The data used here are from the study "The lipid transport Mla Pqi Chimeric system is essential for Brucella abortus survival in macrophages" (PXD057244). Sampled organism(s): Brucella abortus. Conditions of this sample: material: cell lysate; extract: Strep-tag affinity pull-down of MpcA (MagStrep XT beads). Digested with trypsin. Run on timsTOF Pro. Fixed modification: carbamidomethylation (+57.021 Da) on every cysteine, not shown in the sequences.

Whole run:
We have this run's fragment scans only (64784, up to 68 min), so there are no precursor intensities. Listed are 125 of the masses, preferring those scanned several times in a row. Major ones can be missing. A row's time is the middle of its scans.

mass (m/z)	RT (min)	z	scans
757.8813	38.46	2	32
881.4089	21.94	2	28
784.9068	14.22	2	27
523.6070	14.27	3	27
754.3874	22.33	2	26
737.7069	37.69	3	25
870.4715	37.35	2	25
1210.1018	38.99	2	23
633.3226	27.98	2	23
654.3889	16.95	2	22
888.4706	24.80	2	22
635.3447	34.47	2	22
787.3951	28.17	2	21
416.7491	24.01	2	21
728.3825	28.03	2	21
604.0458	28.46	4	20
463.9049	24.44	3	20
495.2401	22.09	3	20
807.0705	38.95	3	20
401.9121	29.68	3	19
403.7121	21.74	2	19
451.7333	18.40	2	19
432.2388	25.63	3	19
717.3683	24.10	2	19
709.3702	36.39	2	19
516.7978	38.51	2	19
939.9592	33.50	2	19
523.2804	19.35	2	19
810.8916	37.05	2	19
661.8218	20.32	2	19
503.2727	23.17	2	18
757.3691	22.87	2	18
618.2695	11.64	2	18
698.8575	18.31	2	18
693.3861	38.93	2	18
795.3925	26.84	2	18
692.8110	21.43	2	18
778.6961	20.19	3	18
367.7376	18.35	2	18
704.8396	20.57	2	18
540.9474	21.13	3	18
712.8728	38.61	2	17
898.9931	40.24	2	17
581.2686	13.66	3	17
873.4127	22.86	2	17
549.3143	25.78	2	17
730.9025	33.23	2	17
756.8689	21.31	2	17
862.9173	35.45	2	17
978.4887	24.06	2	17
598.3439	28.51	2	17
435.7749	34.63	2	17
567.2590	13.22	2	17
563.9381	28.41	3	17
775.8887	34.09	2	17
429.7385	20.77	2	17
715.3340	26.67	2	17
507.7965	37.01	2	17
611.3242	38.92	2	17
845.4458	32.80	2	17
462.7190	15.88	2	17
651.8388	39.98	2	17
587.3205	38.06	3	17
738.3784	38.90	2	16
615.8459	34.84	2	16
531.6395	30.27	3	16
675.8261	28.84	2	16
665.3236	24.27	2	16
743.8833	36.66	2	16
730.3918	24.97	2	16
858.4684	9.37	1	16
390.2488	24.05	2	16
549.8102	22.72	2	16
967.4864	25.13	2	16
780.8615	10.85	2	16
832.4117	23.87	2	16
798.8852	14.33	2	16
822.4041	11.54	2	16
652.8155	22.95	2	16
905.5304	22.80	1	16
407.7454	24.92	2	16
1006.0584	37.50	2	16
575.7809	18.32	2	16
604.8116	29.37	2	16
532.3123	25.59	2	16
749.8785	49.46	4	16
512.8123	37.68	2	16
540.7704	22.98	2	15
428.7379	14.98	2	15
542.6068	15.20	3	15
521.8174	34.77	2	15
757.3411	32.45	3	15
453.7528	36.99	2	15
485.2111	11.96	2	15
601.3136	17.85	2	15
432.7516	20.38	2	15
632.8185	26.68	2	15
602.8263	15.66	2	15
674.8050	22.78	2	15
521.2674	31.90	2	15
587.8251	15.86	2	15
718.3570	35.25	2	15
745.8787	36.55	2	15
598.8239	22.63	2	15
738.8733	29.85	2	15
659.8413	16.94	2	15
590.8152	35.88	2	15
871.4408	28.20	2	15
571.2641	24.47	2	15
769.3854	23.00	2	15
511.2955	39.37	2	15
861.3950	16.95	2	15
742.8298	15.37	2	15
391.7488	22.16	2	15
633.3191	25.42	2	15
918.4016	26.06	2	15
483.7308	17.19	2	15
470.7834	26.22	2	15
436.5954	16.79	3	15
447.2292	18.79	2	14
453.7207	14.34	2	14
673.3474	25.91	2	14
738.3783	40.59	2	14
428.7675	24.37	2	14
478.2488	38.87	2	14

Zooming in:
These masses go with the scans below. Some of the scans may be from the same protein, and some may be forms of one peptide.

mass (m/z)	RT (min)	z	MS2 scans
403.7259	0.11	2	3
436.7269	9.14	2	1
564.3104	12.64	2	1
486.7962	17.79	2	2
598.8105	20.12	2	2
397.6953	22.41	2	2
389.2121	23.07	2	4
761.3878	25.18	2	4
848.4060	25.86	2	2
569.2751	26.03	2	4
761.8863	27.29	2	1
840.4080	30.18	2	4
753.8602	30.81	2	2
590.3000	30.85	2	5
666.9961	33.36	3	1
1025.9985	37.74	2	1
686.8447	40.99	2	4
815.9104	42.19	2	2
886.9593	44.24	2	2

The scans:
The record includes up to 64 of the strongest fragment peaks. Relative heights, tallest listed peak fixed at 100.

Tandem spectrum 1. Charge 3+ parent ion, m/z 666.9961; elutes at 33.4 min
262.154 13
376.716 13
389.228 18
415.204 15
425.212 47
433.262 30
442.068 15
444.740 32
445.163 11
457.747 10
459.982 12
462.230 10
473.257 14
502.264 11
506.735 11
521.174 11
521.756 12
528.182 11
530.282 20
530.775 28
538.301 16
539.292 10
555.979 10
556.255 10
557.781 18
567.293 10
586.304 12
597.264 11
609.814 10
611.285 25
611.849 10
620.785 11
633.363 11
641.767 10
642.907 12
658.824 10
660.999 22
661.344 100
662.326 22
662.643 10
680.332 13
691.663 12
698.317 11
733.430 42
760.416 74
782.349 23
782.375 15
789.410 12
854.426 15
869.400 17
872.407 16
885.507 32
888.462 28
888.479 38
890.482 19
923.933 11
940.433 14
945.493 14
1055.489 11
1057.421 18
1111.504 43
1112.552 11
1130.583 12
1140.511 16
First choice: YRIPMVQGGGASDEIYSR (prob. 0.99)
Ion assignments: 661.344 = b5; 760.416 = b6; 425.212 = y3; 1111.504 = y11; 888.479 = b7; 444.740 = b7++; 433.262 = b3; 611.285 = y12-H2O++; 660.999 = precursor-H2O+++; 530.282 = b10++; 869.400 = y7; 538.301 = y4; 782.375 = y6; 940.433 = y8; 945.493 = b8; 473.257 = b8++; 262.154 = y2; 1130.583 = b11; 521.756 = b10-NH3++; 1112.552 = b11-H2O; 556.255 = y11++

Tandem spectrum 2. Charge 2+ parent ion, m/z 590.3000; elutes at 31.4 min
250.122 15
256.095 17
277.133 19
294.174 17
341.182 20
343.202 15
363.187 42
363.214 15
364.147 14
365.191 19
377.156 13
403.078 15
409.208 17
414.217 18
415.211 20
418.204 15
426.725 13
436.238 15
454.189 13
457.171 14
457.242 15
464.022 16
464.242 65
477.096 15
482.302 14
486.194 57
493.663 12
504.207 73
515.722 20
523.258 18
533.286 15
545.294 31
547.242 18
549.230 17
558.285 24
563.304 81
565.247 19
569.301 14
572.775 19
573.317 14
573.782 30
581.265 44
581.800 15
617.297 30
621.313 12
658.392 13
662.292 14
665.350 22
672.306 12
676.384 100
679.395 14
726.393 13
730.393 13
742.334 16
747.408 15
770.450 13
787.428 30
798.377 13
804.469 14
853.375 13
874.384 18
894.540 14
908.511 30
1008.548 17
First choice: [-17.0265]-QYTQLVTTDK (prob. 0.90)
Ion assignments: 676.384 = y6; 563.304 = y5; 504.207 = b4; 464.242 = y4; 486.194 = b4-H2O; 363.187 = y3; 545.294 = y5-H2O; 617.297 = b5; 787.428 = y7-NH3

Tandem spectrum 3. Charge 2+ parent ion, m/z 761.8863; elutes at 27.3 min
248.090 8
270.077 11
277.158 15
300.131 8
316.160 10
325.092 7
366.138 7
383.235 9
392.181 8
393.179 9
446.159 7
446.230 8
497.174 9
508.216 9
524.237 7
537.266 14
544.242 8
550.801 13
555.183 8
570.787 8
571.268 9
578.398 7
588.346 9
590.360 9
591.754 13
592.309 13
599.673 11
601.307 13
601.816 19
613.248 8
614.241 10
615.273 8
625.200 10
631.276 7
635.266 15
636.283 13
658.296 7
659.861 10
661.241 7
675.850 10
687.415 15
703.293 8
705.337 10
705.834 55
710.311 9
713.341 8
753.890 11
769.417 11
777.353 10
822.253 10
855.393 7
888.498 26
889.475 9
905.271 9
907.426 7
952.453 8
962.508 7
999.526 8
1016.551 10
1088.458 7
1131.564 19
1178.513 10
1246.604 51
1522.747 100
First choice: IYDN[+0.9840]QSNVNLSVR (prob. 0.85)
Ion assignments: 1522.747 = precursor; 1246.604 = y11; 888.498 = y8; 1131.564 = y10; 277.158 = b2; 687.415 = y6; 635.266 = b5; 705.337 = y12++; 1016.551 = y9; 588.346 = y5; 392.181 = b3; 999.526 = y9-NH3

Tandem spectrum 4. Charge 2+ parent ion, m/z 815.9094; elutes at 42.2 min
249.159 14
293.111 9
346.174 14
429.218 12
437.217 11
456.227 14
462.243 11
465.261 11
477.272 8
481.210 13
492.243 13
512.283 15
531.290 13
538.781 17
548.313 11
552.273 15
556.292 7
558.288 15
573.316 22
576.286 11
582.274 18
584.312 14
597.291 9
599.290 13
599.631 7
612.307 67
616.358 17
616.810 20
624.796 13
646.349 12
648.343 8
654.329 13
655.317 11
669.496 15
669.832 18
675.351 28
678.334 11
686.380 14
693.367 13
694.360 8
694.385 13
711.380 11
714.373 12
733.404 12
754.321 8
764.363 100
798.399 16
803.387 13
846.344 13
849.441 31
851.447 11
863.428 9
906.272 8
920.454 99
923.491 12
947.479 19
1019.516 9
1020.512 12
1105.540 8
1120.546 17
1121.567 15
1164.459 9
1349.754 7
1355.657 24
First choice: LYSFTVGVPTEDFR (prob. 0.90)
Ion assignments: 764.363 = y6; 920.454 = y8; 612.307 = b5; 552.273 = y10-NH3++; 249.159 = a2; 584.312 = a5; 346.174 = b3-H2O; 693.367 = b6-H2O; 1020.512 = y9 M+1; 711.380 = b6; 437.217 = y3; 863.428 = y7; 1019.516 = y9

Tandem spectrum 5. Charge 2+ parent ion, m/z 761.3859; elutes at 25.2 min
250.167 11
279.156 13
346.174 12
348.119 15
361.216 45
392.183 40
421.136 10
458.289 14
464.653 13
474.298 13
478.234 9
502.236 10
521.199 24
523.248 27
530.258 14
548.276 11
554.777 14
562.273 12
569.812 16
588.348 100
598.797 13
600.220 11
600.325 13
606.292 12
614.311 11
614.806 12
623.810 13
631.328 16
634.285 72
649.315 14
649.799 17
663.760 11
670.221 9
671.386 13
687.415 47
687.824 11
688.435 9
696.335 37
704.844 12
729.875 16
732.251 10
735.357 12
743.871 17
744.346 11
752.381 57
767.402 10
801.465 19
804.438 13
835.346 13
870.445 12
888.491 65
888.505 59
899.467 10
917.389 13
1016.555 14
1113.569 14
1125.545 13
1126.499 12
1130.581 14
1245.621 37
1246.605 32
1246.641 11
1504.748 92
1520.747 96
Compared with scan 3, this peptide measures about 1.00 Da lighter. The peaks in common include scan 3's b3, y5, y6, y8 and y9. Shifted by that mass, divided by the ion's charge: that scan's y10 to 1130.581, y11 to 1245.621, y12++ to 704.844.
First choice: IYDNQSNVNLSVR (prob. 0.99)
Ion assignments: 588.348 = y5; 634.285 = b5; 888.491 = y8; 752.381 = precursor-H2O++; 687.415 = y6; 361.216 = y3; 392.183 = b3; 1245.621 = y11; 696.335 = y12-NH3++; 521.199 = int YDNQ; 801.465 = y7; 1016.555 = y9; 1113.569 = y10-NH3; 1130.581 = y10; 835.346 = b7; 917.389 = b8-NH3; 474.298 = y4; 704.844 = y12++; 606.292 = a5; 614.806 = y11-NH3++; 614.311 = y11-H2O++

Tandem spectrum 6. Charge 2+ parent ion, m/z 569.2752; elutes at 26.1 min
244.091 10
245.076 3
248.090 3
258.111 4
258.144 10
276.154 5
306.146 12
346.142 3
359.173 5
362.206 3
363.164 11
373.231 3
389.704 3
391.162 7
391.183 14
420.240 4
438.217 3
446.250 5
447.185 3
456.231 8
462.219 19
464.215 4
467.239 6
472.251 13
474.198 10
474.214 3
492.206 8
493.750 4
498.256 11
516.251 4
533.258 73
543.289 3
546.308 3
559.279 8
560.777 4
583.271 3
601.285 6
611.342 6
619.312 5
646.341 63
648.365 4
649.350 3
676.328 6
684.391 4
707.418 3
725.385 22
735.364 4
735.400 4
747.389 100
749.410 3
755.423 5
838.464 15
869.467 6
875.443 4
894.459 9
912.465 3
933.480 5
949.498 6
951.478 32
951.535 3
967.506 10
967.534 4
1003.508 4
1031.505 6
First choice: DAGFTIAADEK (prob. 0.99)
Ion assignments: 747.389 = y7; 533.258 = y5; 646.341 = y6; 951.478 = y9; 462.219 = y4; 391.183 = y3; 306.146 = int GFT; 363.164 = a4; 474.198 = b5-H2O; 244.091 = b3; 258.144 = y2-H2O; 894.459 = y8; 492.206 = b5; 391.162 = b4; 676.328 = b7; 467.239 = y9-H2O++; 933.480 = y9-H2O; 276.154 = y2; 464.215 = a5; 245.076 = int DE; 362.206 = int FTI

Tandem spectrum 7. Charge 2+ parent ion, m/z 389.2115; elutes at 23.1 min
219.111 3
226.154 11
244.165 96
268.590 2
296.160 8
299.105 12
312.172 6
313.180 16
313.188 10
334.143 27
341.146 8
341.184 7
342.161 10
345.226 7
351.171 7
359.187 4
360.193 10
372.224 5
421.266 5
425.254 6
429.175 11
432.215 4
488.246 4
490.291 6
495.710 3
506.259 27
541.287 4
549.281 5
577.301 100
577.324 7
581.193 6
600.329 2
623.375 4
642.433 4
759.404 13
First choice: SLAFDPK (prob. 0.98)
Ion assignments: 577.301 = y5; 244.165 = y2; 506.259 = y4; 226.154 = y2-H2O; 342.161 = y3-NH3; 341.184 = y3-H2O; 488.246 = y4-H2O; 359.187 = y3; 219.111 = int AF

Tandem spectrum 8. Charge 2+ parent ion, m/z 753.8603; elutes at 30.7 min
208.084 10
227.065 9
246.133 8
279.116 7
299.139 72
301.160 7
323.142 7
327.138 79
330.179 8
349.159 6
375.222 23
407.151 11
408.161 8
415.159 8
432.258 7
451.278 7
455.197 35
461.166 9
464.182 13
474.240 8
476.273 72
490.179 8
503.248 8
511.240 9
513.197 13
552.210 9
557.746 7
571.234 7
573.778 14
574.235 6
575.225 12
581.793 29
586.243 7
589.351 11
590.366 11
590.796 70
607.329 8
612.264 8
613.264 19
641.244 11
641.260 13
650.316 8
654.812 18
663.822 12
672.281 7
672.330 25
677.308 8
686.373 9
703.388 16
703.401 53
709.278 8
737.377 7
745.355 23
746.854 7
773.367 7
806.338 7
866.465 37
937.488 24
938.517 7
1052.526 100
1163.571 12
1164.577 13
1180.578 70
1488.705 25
First choice: YYQDAYNITIDK (prob. 0.99)
Ion assignments: 1052.526 = y9; 327.138 = b2; 299.139 = a2; 476.273 = y4; 1180.578 = y10; 590.796 = y10++; 703.401 = y6; 866.465 = y7; 455.197 = b3; 581.793 = y10-H2O++; 672.330 = y11++; 937.488 = y8; 375.222 = y3; 745.355 = precursor-NH3++; 613.264 = a5; 464.182 = int DAYN; 641.260 = b5; 1164.577 = y10-NH3 M+1; 1163.571 = y10-NH3; 663.822 = y11-NH3++; 589.351 = y5; 552.210 = b4-H2O; 686.373 = y6-NH3

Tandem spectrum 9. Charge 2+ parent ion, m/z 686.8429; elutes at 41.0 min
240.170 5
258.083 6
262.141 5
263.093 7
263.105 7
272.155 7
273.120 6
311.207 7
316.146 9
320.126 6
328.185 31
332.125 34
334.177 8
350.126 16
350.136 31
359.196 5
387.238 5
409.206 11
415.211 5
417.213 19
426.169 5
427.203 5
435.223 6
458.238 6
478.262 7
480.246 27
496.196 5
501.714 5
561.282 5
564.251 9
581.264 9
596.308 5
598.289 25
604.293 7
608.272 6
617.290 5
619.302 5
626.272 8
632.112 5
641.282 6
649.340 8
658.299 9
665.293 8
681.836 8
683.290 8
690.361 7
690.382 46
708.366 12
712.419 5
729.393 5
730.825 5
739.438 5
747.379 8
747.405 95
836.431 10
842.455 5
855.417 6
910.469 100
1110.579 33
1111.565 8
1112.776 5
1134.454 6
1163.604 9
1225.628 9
First choice: FDSLYGPIAFDK (prob. 0.99)
Ion assignments: 910.469 = y8; 747.405 = y7; 690.382 = y6; 332.125 = b3-H2O; 1110.579 = y10; 350.136 = b3; 480.246 = y4; 598.289 = a5; 409.206 = y3; 1225.628 = y11; 626.272 = b5; 1111.565 = b10; 683.290 = b6; 334.177 = int LYG; 665.293 = b6-H2O; 604.293 = y11-H2O++; 263.105 = b2; 608.272 = b5-H2O; 729.393 = y7-H2O; 262.141 = y2

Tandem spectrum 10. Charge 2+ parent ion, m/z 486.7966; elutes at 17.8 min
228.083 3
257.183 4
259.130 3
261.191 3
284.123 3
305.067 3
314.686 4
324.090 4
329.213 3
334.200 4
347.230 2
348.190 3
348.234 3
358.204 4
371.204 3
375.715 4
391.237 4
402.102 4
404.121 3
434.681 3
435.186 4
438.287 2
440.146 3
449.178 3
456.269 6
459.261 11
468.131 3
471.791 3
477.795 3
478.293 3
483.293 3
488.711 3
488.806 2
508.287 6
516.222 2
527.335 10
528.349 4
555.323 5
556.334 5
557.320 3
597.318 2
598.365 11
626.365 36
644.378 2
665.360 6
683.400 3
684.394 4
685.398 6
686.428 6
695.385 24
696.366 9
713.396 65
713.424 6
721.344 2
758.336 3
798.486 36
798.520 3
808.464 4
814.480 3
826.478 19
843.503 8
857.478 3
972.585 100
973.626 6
First choice: VRDALASIK (prob. 0.98)
Ion assignments: 972.585 = precursor; 713.396 = b7; 798.486 = a8; 626.365 = b6; 695.385 = b7-H2O; 826.478 = b8; 598.365 = a6; 527.335 = a5; 696.366 = b7-NH3; 685.398 = a7; 555.323 = b5; 808.464 = b8-H2O; 478.293 = precursor-H2O++ M+1; 477.795 = precursor-H2O++; 371.204 = b3; 347.230 = y3

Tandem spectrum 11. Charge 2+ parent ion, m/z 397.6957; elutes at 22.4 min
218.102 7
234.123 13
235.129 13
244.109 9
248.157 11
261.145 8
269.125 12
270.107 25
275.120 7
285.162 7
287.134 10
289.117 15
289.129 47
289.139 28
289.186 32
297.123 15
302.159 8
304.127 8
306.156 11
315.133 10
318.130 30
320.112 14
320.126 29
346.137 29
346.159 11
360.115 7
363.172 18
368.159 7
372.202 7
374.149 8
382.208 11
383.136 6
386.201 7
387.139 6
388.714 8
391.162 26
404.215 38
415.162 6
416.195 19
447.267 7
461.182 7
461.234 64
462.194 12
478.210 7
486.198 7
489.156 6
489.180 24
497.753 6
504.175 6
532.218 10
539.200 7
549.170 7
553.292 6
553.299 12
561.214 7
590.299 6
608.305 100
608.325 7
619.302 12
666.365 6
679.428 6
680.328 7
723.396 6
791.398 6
First choice: WFGDAAK (prob. 0.95)
Ion assignments: 608.305 = y6; 461.234 = y5; 404.215 = y4; 289.186 = y3; 320.126 = int FGD; 391.162 = int FGDA; 306.156 = a2; 386.201 = y4-H2O; 590.299 = y6-H2O

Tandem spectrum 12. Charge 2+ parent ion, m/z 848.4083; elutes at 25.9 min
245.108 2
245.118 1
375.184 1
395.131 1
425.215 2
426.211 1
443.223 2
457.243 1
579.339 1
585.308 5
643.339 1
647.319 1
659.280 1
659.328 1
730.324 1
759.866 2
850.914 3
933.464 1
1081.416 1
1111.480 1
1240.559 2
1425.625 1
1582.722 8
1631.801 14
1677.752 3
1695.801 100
Compared with scan 1, this peptide measures about 303.16 Da lighter. Shared peaks include that scan's y3. Shifted by that mass: that scan's b6 to 457.243 (b4 here), b7 to 585.308 (b5 here).
First choice: IPM[+15.9949]VQGGGASDEIYSR (prob. 0.90)
Ion assignments: 1695.801 = precursor; 1582.722 = y15; 585.308 = b5; 425.215 = y3; 457.243 = b4

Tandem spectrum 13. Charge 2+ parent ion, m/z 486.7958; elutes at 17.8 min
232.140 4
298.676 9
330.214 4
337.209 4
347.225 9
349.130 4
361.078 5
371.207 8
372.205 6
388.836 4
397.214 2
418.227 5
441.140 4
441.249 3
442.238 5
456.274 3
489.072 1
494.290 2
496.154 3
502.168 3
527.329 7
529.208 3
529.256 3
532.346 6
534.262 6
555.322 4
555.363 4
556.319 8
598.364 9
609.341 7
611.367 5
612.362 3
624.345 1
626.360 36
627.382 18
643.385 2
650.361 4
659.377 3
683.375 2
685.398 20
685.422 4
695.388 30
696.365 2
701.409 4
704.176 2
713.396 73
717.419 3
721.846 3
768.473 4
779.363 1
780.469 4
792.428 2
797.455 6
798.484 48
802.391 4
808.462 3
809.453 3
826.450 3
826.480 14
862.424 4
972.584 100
The same precursor as scan 10 and at about the same time. Shared peaks include that scan's b3, b5, b6, b7, b8 and y3.
First choice: VRDALASIK (prob. 0.99)
Ion assignments: 972.584 = precursor; 713.396 = b7; 798.484 = a8; 626.360 = b6; 695.388 = b7-H2O; 685.398 = a7; 826.480 = b8; 347.225 = y3; 598.364 = a6; 371.207 = b3; 527.329 = a5; 609.341 = b6-NH3; 442.238 = b4; 555.322 = b5; 809.453 = b8-NH3; 808.462 = b8-H2O; 717.419 = y7; 696.365 = b7-NH3

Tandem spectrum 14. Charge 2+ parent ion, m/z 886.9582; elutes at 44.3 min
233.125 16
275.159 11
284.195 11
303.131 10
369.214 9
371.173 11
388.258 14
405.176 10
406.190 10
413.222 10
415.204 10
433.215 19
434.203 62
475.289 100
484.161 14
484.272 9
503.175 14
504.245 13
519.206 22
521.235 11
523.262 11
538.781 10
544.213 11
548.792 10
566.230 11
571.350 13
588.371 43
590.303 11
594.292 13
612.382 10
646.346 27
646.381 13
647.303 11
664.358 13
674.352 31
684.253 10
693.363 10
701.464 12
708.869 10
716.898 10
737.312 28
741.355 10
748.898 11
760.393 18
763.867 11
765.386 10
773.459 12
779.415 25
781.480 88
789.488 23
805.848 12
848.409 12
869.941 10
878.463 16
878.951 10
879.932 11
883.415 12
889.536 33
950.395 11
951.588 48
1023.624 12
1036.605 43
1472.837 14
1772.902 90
First choice: FATNSTDFTSLISQIK (prob. 0.99)
Ion assignments: 475.289 = y4; 1772.902 = precursor; 434.203 = b4; 1036.605 = y9; 588.371 = y5; 889.536 = y8; 737.312 = b7; 388.258 = y3; 571.350 = y5-NH3; 521.235 = b5; 303.131 = int TNS

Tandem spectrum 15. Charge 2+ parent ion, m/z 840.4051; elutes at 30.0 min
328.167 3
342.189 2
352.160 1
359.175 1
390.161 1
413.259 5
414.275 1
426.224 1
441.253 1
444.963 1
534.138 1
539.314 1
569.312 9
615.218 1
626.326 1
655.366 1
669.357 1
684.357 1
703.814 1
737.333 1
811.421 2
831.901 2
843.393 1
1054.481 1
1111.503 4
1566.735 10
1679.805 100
Relative to scan 1, this peptide measures about 319.17 Da lighter. Recurring here: scan 1's y11. Shifted by that mass: that scan's b6 to 441.253 (b4 here), b7 to 569.312 (b5 here), b8 to 626.326 (b6 here), b11 to 811.421 (b9 here).
First choice: IPMVQGGGASDEIYSR (prob. 0.90)
Ion assignments: 1679.805 = precursor; 1566.735 = y15; 569.312 = b5; 413.259 = a4; 1111.503 = y11; 342.189 = b3; 831.901 = precursor-NH3++; 811.421 = b9; 626.326 = b6; 441.253 = b4; 1054.481 = y10

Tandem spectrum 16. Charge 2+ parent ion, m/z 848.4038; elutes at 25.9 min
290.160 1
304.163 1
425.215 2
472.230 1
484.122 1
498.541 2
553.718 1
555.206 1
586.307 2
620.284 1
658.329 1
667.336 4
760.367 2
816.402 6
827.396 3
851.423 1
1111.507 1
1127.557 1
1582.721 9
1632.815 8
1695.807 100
Compared with scan 1, the neutral mass is about 303.17 Da lighter. Shared peaks include scan 1's y3 and y11. Shifted by that mass: scan 1's b11 to 827.396 (b9 here).
First choice: IPM[+15.9949]VQGGGASDEIYSR (prob. 0.90)
Ion assignments: 1695.807 = precursor; 1582.721 = y15; 816.402 = precursor-CH4SO++; 667.336 = y5; 827.396 = b9; 425.215 = y3; 1111.507 = y11; 620.284 = y12++

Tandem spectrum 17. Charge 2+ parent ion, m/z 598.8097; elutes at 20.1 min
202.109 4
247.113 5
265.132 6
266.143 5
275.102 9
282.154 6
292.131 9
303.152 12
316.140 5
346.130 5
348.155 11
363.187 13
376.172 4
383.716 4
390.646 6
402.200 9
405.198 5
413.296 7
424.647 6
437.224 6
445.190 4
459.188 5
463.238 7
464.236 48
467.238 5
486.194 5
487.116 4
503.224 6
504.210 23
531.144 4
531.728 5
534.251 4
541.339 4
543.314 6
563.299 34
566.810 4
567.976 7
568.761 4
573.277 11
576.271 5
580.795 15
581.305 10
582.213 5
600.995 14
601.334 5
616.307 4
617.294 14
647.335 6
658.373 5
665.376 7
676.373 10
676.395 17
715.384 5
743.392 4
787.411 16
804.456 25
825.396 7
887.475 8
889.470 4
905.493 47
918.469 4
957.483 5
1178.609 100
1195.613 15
Relative to scan 2, this peptide measures about 17.02 Da heavier. The peaks in common include scan 2's y3, y4, y5 and y6.
First choice: QYTQLVTTDK (prob. 0.99)
Ion assignments: 464.236 = y4; 905.493 = y8; 563.299 = y5; 804.456 = y7; 504.210 = b4-NH3; 676.395 = y6; 787.411 = y7-NH3; 617.294 = b5-NH3; 363.187 = y3; 275.102 = b2-NH3; 292.131 = b2; 887.475 = y8-H2O; 503.224 = b4-H2O; 282.154 = y5++; 715.384 = b6-H2O; 658.373 = y6-H2O; 616.307 = b5-H2O; 918.469 = b8-NH3

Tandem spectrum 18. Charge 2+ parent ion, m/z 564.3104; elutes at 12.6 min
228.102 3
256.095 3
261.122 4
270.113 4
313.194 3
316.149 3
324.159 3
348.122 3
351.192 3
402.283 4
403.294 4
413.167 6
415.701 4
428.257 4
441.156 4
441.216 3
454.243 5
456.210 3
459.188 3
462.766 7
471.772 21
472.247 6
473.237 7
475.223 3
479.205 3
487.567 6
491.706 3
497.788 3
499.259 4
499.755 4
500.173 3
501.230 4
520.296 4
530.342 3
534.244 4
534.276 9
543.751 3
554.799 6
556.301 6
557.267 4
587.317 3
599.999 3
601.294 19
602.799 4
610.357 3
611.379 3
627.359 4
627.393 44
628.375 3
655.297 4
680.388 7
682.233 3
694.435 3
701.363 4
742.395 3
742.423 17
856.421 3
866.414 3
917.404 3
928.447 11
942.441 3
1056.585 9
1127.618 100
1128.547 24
First choice: ANSLDPQKVR (prob. 0.99)
Ion assignments: 1127.618 = precursor; 627.393 = y5; 471.772 = y8++; 742.423 = y6; 1056.585 = y9; 462.766 = y8-H2O++; 473.237 = a5; 501.230 = b5; 428.257 = y7++; 402.283 = y3; 256.095 = b3-NH3; 530.342 = y4; 316.149 = int SLD

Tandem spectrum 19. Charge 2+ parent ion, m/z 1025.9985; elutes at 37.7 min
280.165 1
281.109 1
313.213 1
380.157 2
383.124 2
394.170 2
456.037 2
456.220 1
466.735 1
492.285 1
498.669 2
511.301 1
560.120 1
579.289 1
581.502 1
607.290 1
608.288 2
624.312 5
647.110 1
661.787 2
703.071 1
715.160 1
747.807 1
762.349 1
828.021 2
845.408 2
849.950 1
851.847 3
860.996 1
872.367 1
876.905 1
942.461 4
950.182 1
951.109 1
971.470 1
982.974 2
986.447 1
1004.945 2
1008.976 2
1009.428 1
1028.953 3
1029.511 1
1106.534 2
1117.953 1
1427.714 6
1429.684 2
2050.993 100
First choice: GPAGQVNPPQYPMPAWNAR (prob. 0.60)
Ion assignments: 2050.993 = precursor; 1427.714 = y12; 624.312 = b7; 942.461 = y8; 394.170 = b5-NH3; 845.408 = y7; 607.290 = b7-NH3

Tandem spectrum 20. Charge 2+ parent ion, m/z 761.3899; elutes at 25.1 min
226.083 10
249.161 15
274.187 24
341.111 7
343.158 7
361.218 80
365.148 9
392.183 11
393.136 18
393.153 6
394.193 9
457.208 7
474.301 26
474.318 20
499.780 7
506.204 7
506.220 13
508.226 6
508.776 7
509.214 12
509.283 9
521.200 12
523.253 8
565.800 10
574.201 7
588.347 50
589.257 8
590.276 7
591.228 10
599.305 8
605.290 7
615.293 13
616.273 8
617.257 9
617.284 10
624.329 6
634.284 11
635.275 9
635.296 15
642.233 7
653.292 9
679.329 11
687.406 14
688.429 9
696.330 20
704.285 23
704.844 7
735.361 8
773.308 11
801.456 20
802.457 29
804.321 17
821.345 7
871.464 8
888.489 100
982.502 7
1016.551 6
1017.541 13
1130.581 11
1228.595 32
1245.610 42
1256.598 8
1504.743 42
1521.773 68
Same precursor as scan 5 and at about the same time. The peaks in common include scan 5's y5, y6, y7, y8, y9, y10, y11 and y12++.
First choice: IYDNQSNVNLSVR (prob. 0.99)
Ion assignments: 888.489 = y8; 361.218 = y3; 588.347 = y5; 1245.610 = y11; 1228.595 = y11-NH3; 474.301 = y4; 274.187 = y2; 704.285 = b6-NH3; 801.456 = y7; 696.330 = y12-NH3++; 249.161 = a2; 687.406 = y6; 506.220 = b4; 521.200 = int YDNQ; 634.284 = b5; 392.183 = b3; 1130.581 = y10; 565.800 = y10++; 617.257 = b5-NH3; 616.273 = b5-H2O; 871.464 = y8-NH3; 499.780 = y9-H2O++; 704.844 = y12++; 508.776 = y9++; 1016.551 = y9

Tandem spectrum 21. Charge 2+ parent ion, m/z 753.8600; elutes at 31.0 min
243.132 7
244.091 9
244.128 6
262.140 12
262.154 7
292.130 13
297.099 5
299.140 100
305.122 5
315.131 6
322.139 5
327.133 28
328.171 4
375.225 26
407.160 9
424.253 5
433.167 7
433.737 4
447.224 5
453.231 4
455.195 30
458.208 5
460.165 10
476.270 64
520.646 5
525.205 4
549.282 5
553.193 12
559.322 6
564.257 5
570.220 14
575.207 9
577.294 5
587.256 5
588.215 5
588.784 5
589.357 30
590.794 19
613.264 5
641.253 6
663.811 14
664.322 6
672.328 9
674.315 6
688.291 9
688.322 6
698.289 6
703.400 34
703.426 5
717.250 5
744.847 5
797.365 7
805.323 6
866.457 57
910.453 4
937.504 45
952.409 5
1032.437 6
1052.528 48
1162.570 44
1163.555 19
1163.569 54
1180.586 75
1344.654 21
The same precursor as scan 8 and at about the same time. The peaks in common include scan 8's y5, y6, y7, y8, y9, y10, y10++ and y11++.
First choice: YYQDAYNITIDK (prob. 0.99)
Ion assignments: 299.140 = a2; 1180.586 = y10; 476.270 = y4; 866.457 = y7; 1163.569 = y10-H2O M+1; 1052.528 = y9; 937.504 = y8; 1162.570 = y10-H2O; 703.400 = y6; 589.357 = y5; 455.195 = b3; 327.133 = b2; 375.225 = y3; 590.794 = y10++; 1163.555 = y10-NH3; 570.220 = b4; 663.811 = y11-NH3++; 292.130 = int YQ; 262.140 = y2; 553.193 = b4-NH3; 407.160 = int YQD; 244.091 = int QD; 672.328 = y11++; 315.131 = int QDA; 641.253 = b5; 244.128 = y2-H2O; 613.264 = a5; 744.847 = precursor-H2O++; 433.737 = y7++

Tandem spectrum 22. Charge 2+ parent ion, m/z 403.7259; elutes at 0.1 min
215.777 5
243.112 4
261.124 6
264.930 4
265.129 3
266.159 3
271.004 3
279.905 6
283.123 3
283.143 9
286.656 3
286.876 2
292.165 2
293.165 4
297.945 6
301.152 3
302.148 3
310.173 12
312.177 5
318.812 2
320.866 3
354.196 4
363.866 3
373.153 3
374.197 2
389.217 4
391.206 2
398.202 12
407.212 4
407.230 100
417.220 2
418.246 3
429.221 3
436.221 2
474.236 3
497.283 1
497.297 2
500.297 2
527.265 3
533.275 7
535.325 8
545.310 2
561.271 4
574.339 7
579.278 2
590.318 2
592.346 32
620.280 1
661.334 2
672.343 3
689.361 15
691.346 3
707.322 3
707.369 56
First choice: VDGKPYK (prob. 0.99)
Ion assignments: 407.230 = y3; 707.369 = y6; 592.346 = y5; 689.361 = y6-H2O; 310.173 = y2; 398.202 = int DGKP; 535.325 = y4; 261.124 = int PY; 389.217 = y3-H2O; 354.196 = y6++; 301.152 = int DGK; 292.165 = y2-H2O

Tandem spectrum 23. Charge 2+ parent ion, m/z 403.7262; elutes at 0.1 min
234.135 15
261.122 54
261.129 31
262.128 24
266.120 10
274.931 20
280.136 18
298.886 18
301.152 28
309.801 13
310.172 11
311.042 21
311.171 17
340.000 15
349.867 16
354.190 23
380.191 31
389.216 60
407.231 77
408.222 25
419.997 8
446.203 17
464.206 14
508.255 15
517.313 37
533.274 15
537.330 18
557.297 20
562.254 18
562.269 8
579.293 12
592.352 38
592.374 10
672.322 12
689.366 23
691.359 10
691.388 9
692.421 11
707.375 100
The same precursor as scan 22 and at about the same time. Shared peaks include that scan's y2, y3, y5, y6 and y6++.
First choice: VDGKPYK (prob. 0.95)
Ion assignments: 707.375 = y6; 407.231 = y3; 592.352 = y5; 517.313 = y4-H2O; 301.152 = int DGK; 354.190 = y6++; 689.366 = y6-H2O; 310.172 = y2

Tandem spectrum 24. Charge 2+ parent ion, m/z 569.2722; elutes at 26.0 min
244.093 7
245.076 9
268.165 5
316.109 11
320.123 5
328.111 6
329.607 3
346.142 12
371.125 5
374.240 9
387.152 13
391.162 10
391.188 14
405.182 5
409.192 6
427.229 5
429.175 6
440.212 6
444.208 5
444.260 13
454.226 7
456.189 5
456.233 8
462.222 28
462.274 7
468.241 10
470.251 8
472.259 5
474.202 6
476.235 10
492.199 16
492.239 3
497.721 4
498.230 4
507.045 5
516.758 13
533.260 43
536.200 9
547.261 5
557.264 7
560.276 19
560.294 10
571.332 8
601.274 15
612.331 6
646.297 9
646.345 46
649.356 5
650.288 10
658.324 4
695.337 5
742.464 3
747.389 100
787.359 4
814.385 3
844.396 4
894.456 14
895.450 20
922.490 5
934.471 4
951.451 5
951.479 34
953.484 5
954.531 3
The same precursor as scan 6 and at about the same time. The peaks in common include scan 6's b5, y3, y4, y5, y6, y7, y8 and y9.
First choice: DAGFTIAADEK (prob. 0.99)
Ion assignments: 747.389 = y7; 646.345 = y6; 533.260 = y5; 951.479 = y9; 462.222 = y4; 560.276 = precursor-H2O++; 492.199 = b5; 894.456 = y8; 391.188 = y3; 387.152 = int AADE; 391.162 = b4; 476.235 = y9++; 245.076 = int DE; 244.093 = b3; 474.202 = b5-H2O; 444.208 = y4-H2O; 658.324 = b7-H2O; 844.396 = b9-H2O

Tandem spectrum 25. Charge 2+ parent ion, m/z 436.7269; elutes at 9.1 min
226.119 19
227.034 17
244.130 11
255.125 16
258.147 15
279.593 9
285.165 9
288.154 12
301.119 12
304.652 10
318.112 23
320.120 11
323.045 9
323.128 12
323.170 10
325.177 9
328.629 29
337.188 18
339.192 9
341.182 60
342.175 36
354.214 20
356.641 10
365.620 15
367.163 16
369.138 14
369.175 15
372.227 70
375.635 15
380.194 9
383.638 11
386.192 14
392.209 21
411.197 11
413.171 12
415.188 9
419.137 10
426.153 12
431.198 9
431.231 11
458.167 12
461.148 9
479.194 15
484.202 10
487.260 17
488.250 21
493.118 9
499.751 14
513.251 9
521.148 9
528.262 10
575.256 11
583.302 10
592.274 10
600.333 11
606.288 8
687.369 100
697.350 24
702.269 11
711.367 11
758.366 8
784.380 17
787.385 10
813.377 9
First choice: ANSLDPQK (prob. 0.98)
Ion assignments: 687.369 = y6; 372.227 = y3; 392.209 = y7-H2O++; 354.214 = y3-H2O; 784.380 = y7-NH3; 487.260 = y4; 369.175 = b4-NH3; 258.147 = y2-NH3; 600.333 = y5; 244.130 = y4++; 583.302 = y5-NH3; 484.202 = b5-NH3

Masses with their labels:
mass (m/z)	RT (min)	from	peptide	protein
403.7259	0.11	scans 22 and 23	VDGKPYK	BruAb2_1129
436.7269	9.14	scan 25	ANSLDPQK	BruAb2_1129
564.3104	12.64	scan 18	ANSLDPQKVR	BruAb2_1129
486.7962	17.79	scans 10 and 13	VRDALASIK	BruAb2_1129
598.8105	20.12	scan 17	QYTQLVTTDK	BruAb2_1129
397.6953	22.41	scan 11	WFGDAAK	BruAb2_1129
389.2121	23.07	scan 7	SLAFDPK	BruAb2_1129
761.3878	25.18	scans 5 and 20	IYDNQSNVNLSVR	BruAb2_1129
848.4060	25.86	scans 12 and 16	IPM[+15.9949]VQGGGASDEIYSR	BruAb2_1129
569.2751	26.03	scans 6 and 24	DAGFTIAADEK	BruAb2_1129
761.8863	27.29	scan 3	IYDN[+0.9840]QSNVNLSVR	BruAb2_1129
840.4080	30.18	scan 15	IPMVQGGGASDEIYSR	BruAb2_1129
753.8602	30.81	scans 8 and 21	YYQDAYNITIDK	BruAb2_1129
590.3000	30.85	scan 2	[-17.0265]-QYTQLVTTDK	BruAb2_1129
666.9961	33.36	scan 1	YRIPMVQGGGASDEIYSR	BruAb2_1129
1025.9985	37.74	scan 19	GPAGQVNPPQYPMPAWNAR (uncertain)	BruAb2_1129, if the peptide is right
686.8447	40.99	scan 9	FDSLYGPIAFDK	BruAb2_1129
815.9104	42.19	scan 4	LYSFTVGVPTEDFR	BruAb2_1129
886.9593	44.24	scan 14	FATNSTDFTSLISQIK	BruAb2_1129

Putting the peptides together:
- Scans 1, 2, 3, 4, 5, 6, 7, 8, 9, 10, 11, 12, 13, 14, 15, 16, 17, 18, 20, 21, 22, 23, 24 and 25: 15 peptides of Leu/Ile/Val-binding protein homolog 5 (BruAb2_1129, Q576D4). These scans cover residues 51-62, 71-77, 82-104, 127-144, 200-226, 251-271, 297-303 and 337-365 of its 406 residues. Scan 19 may belong here too.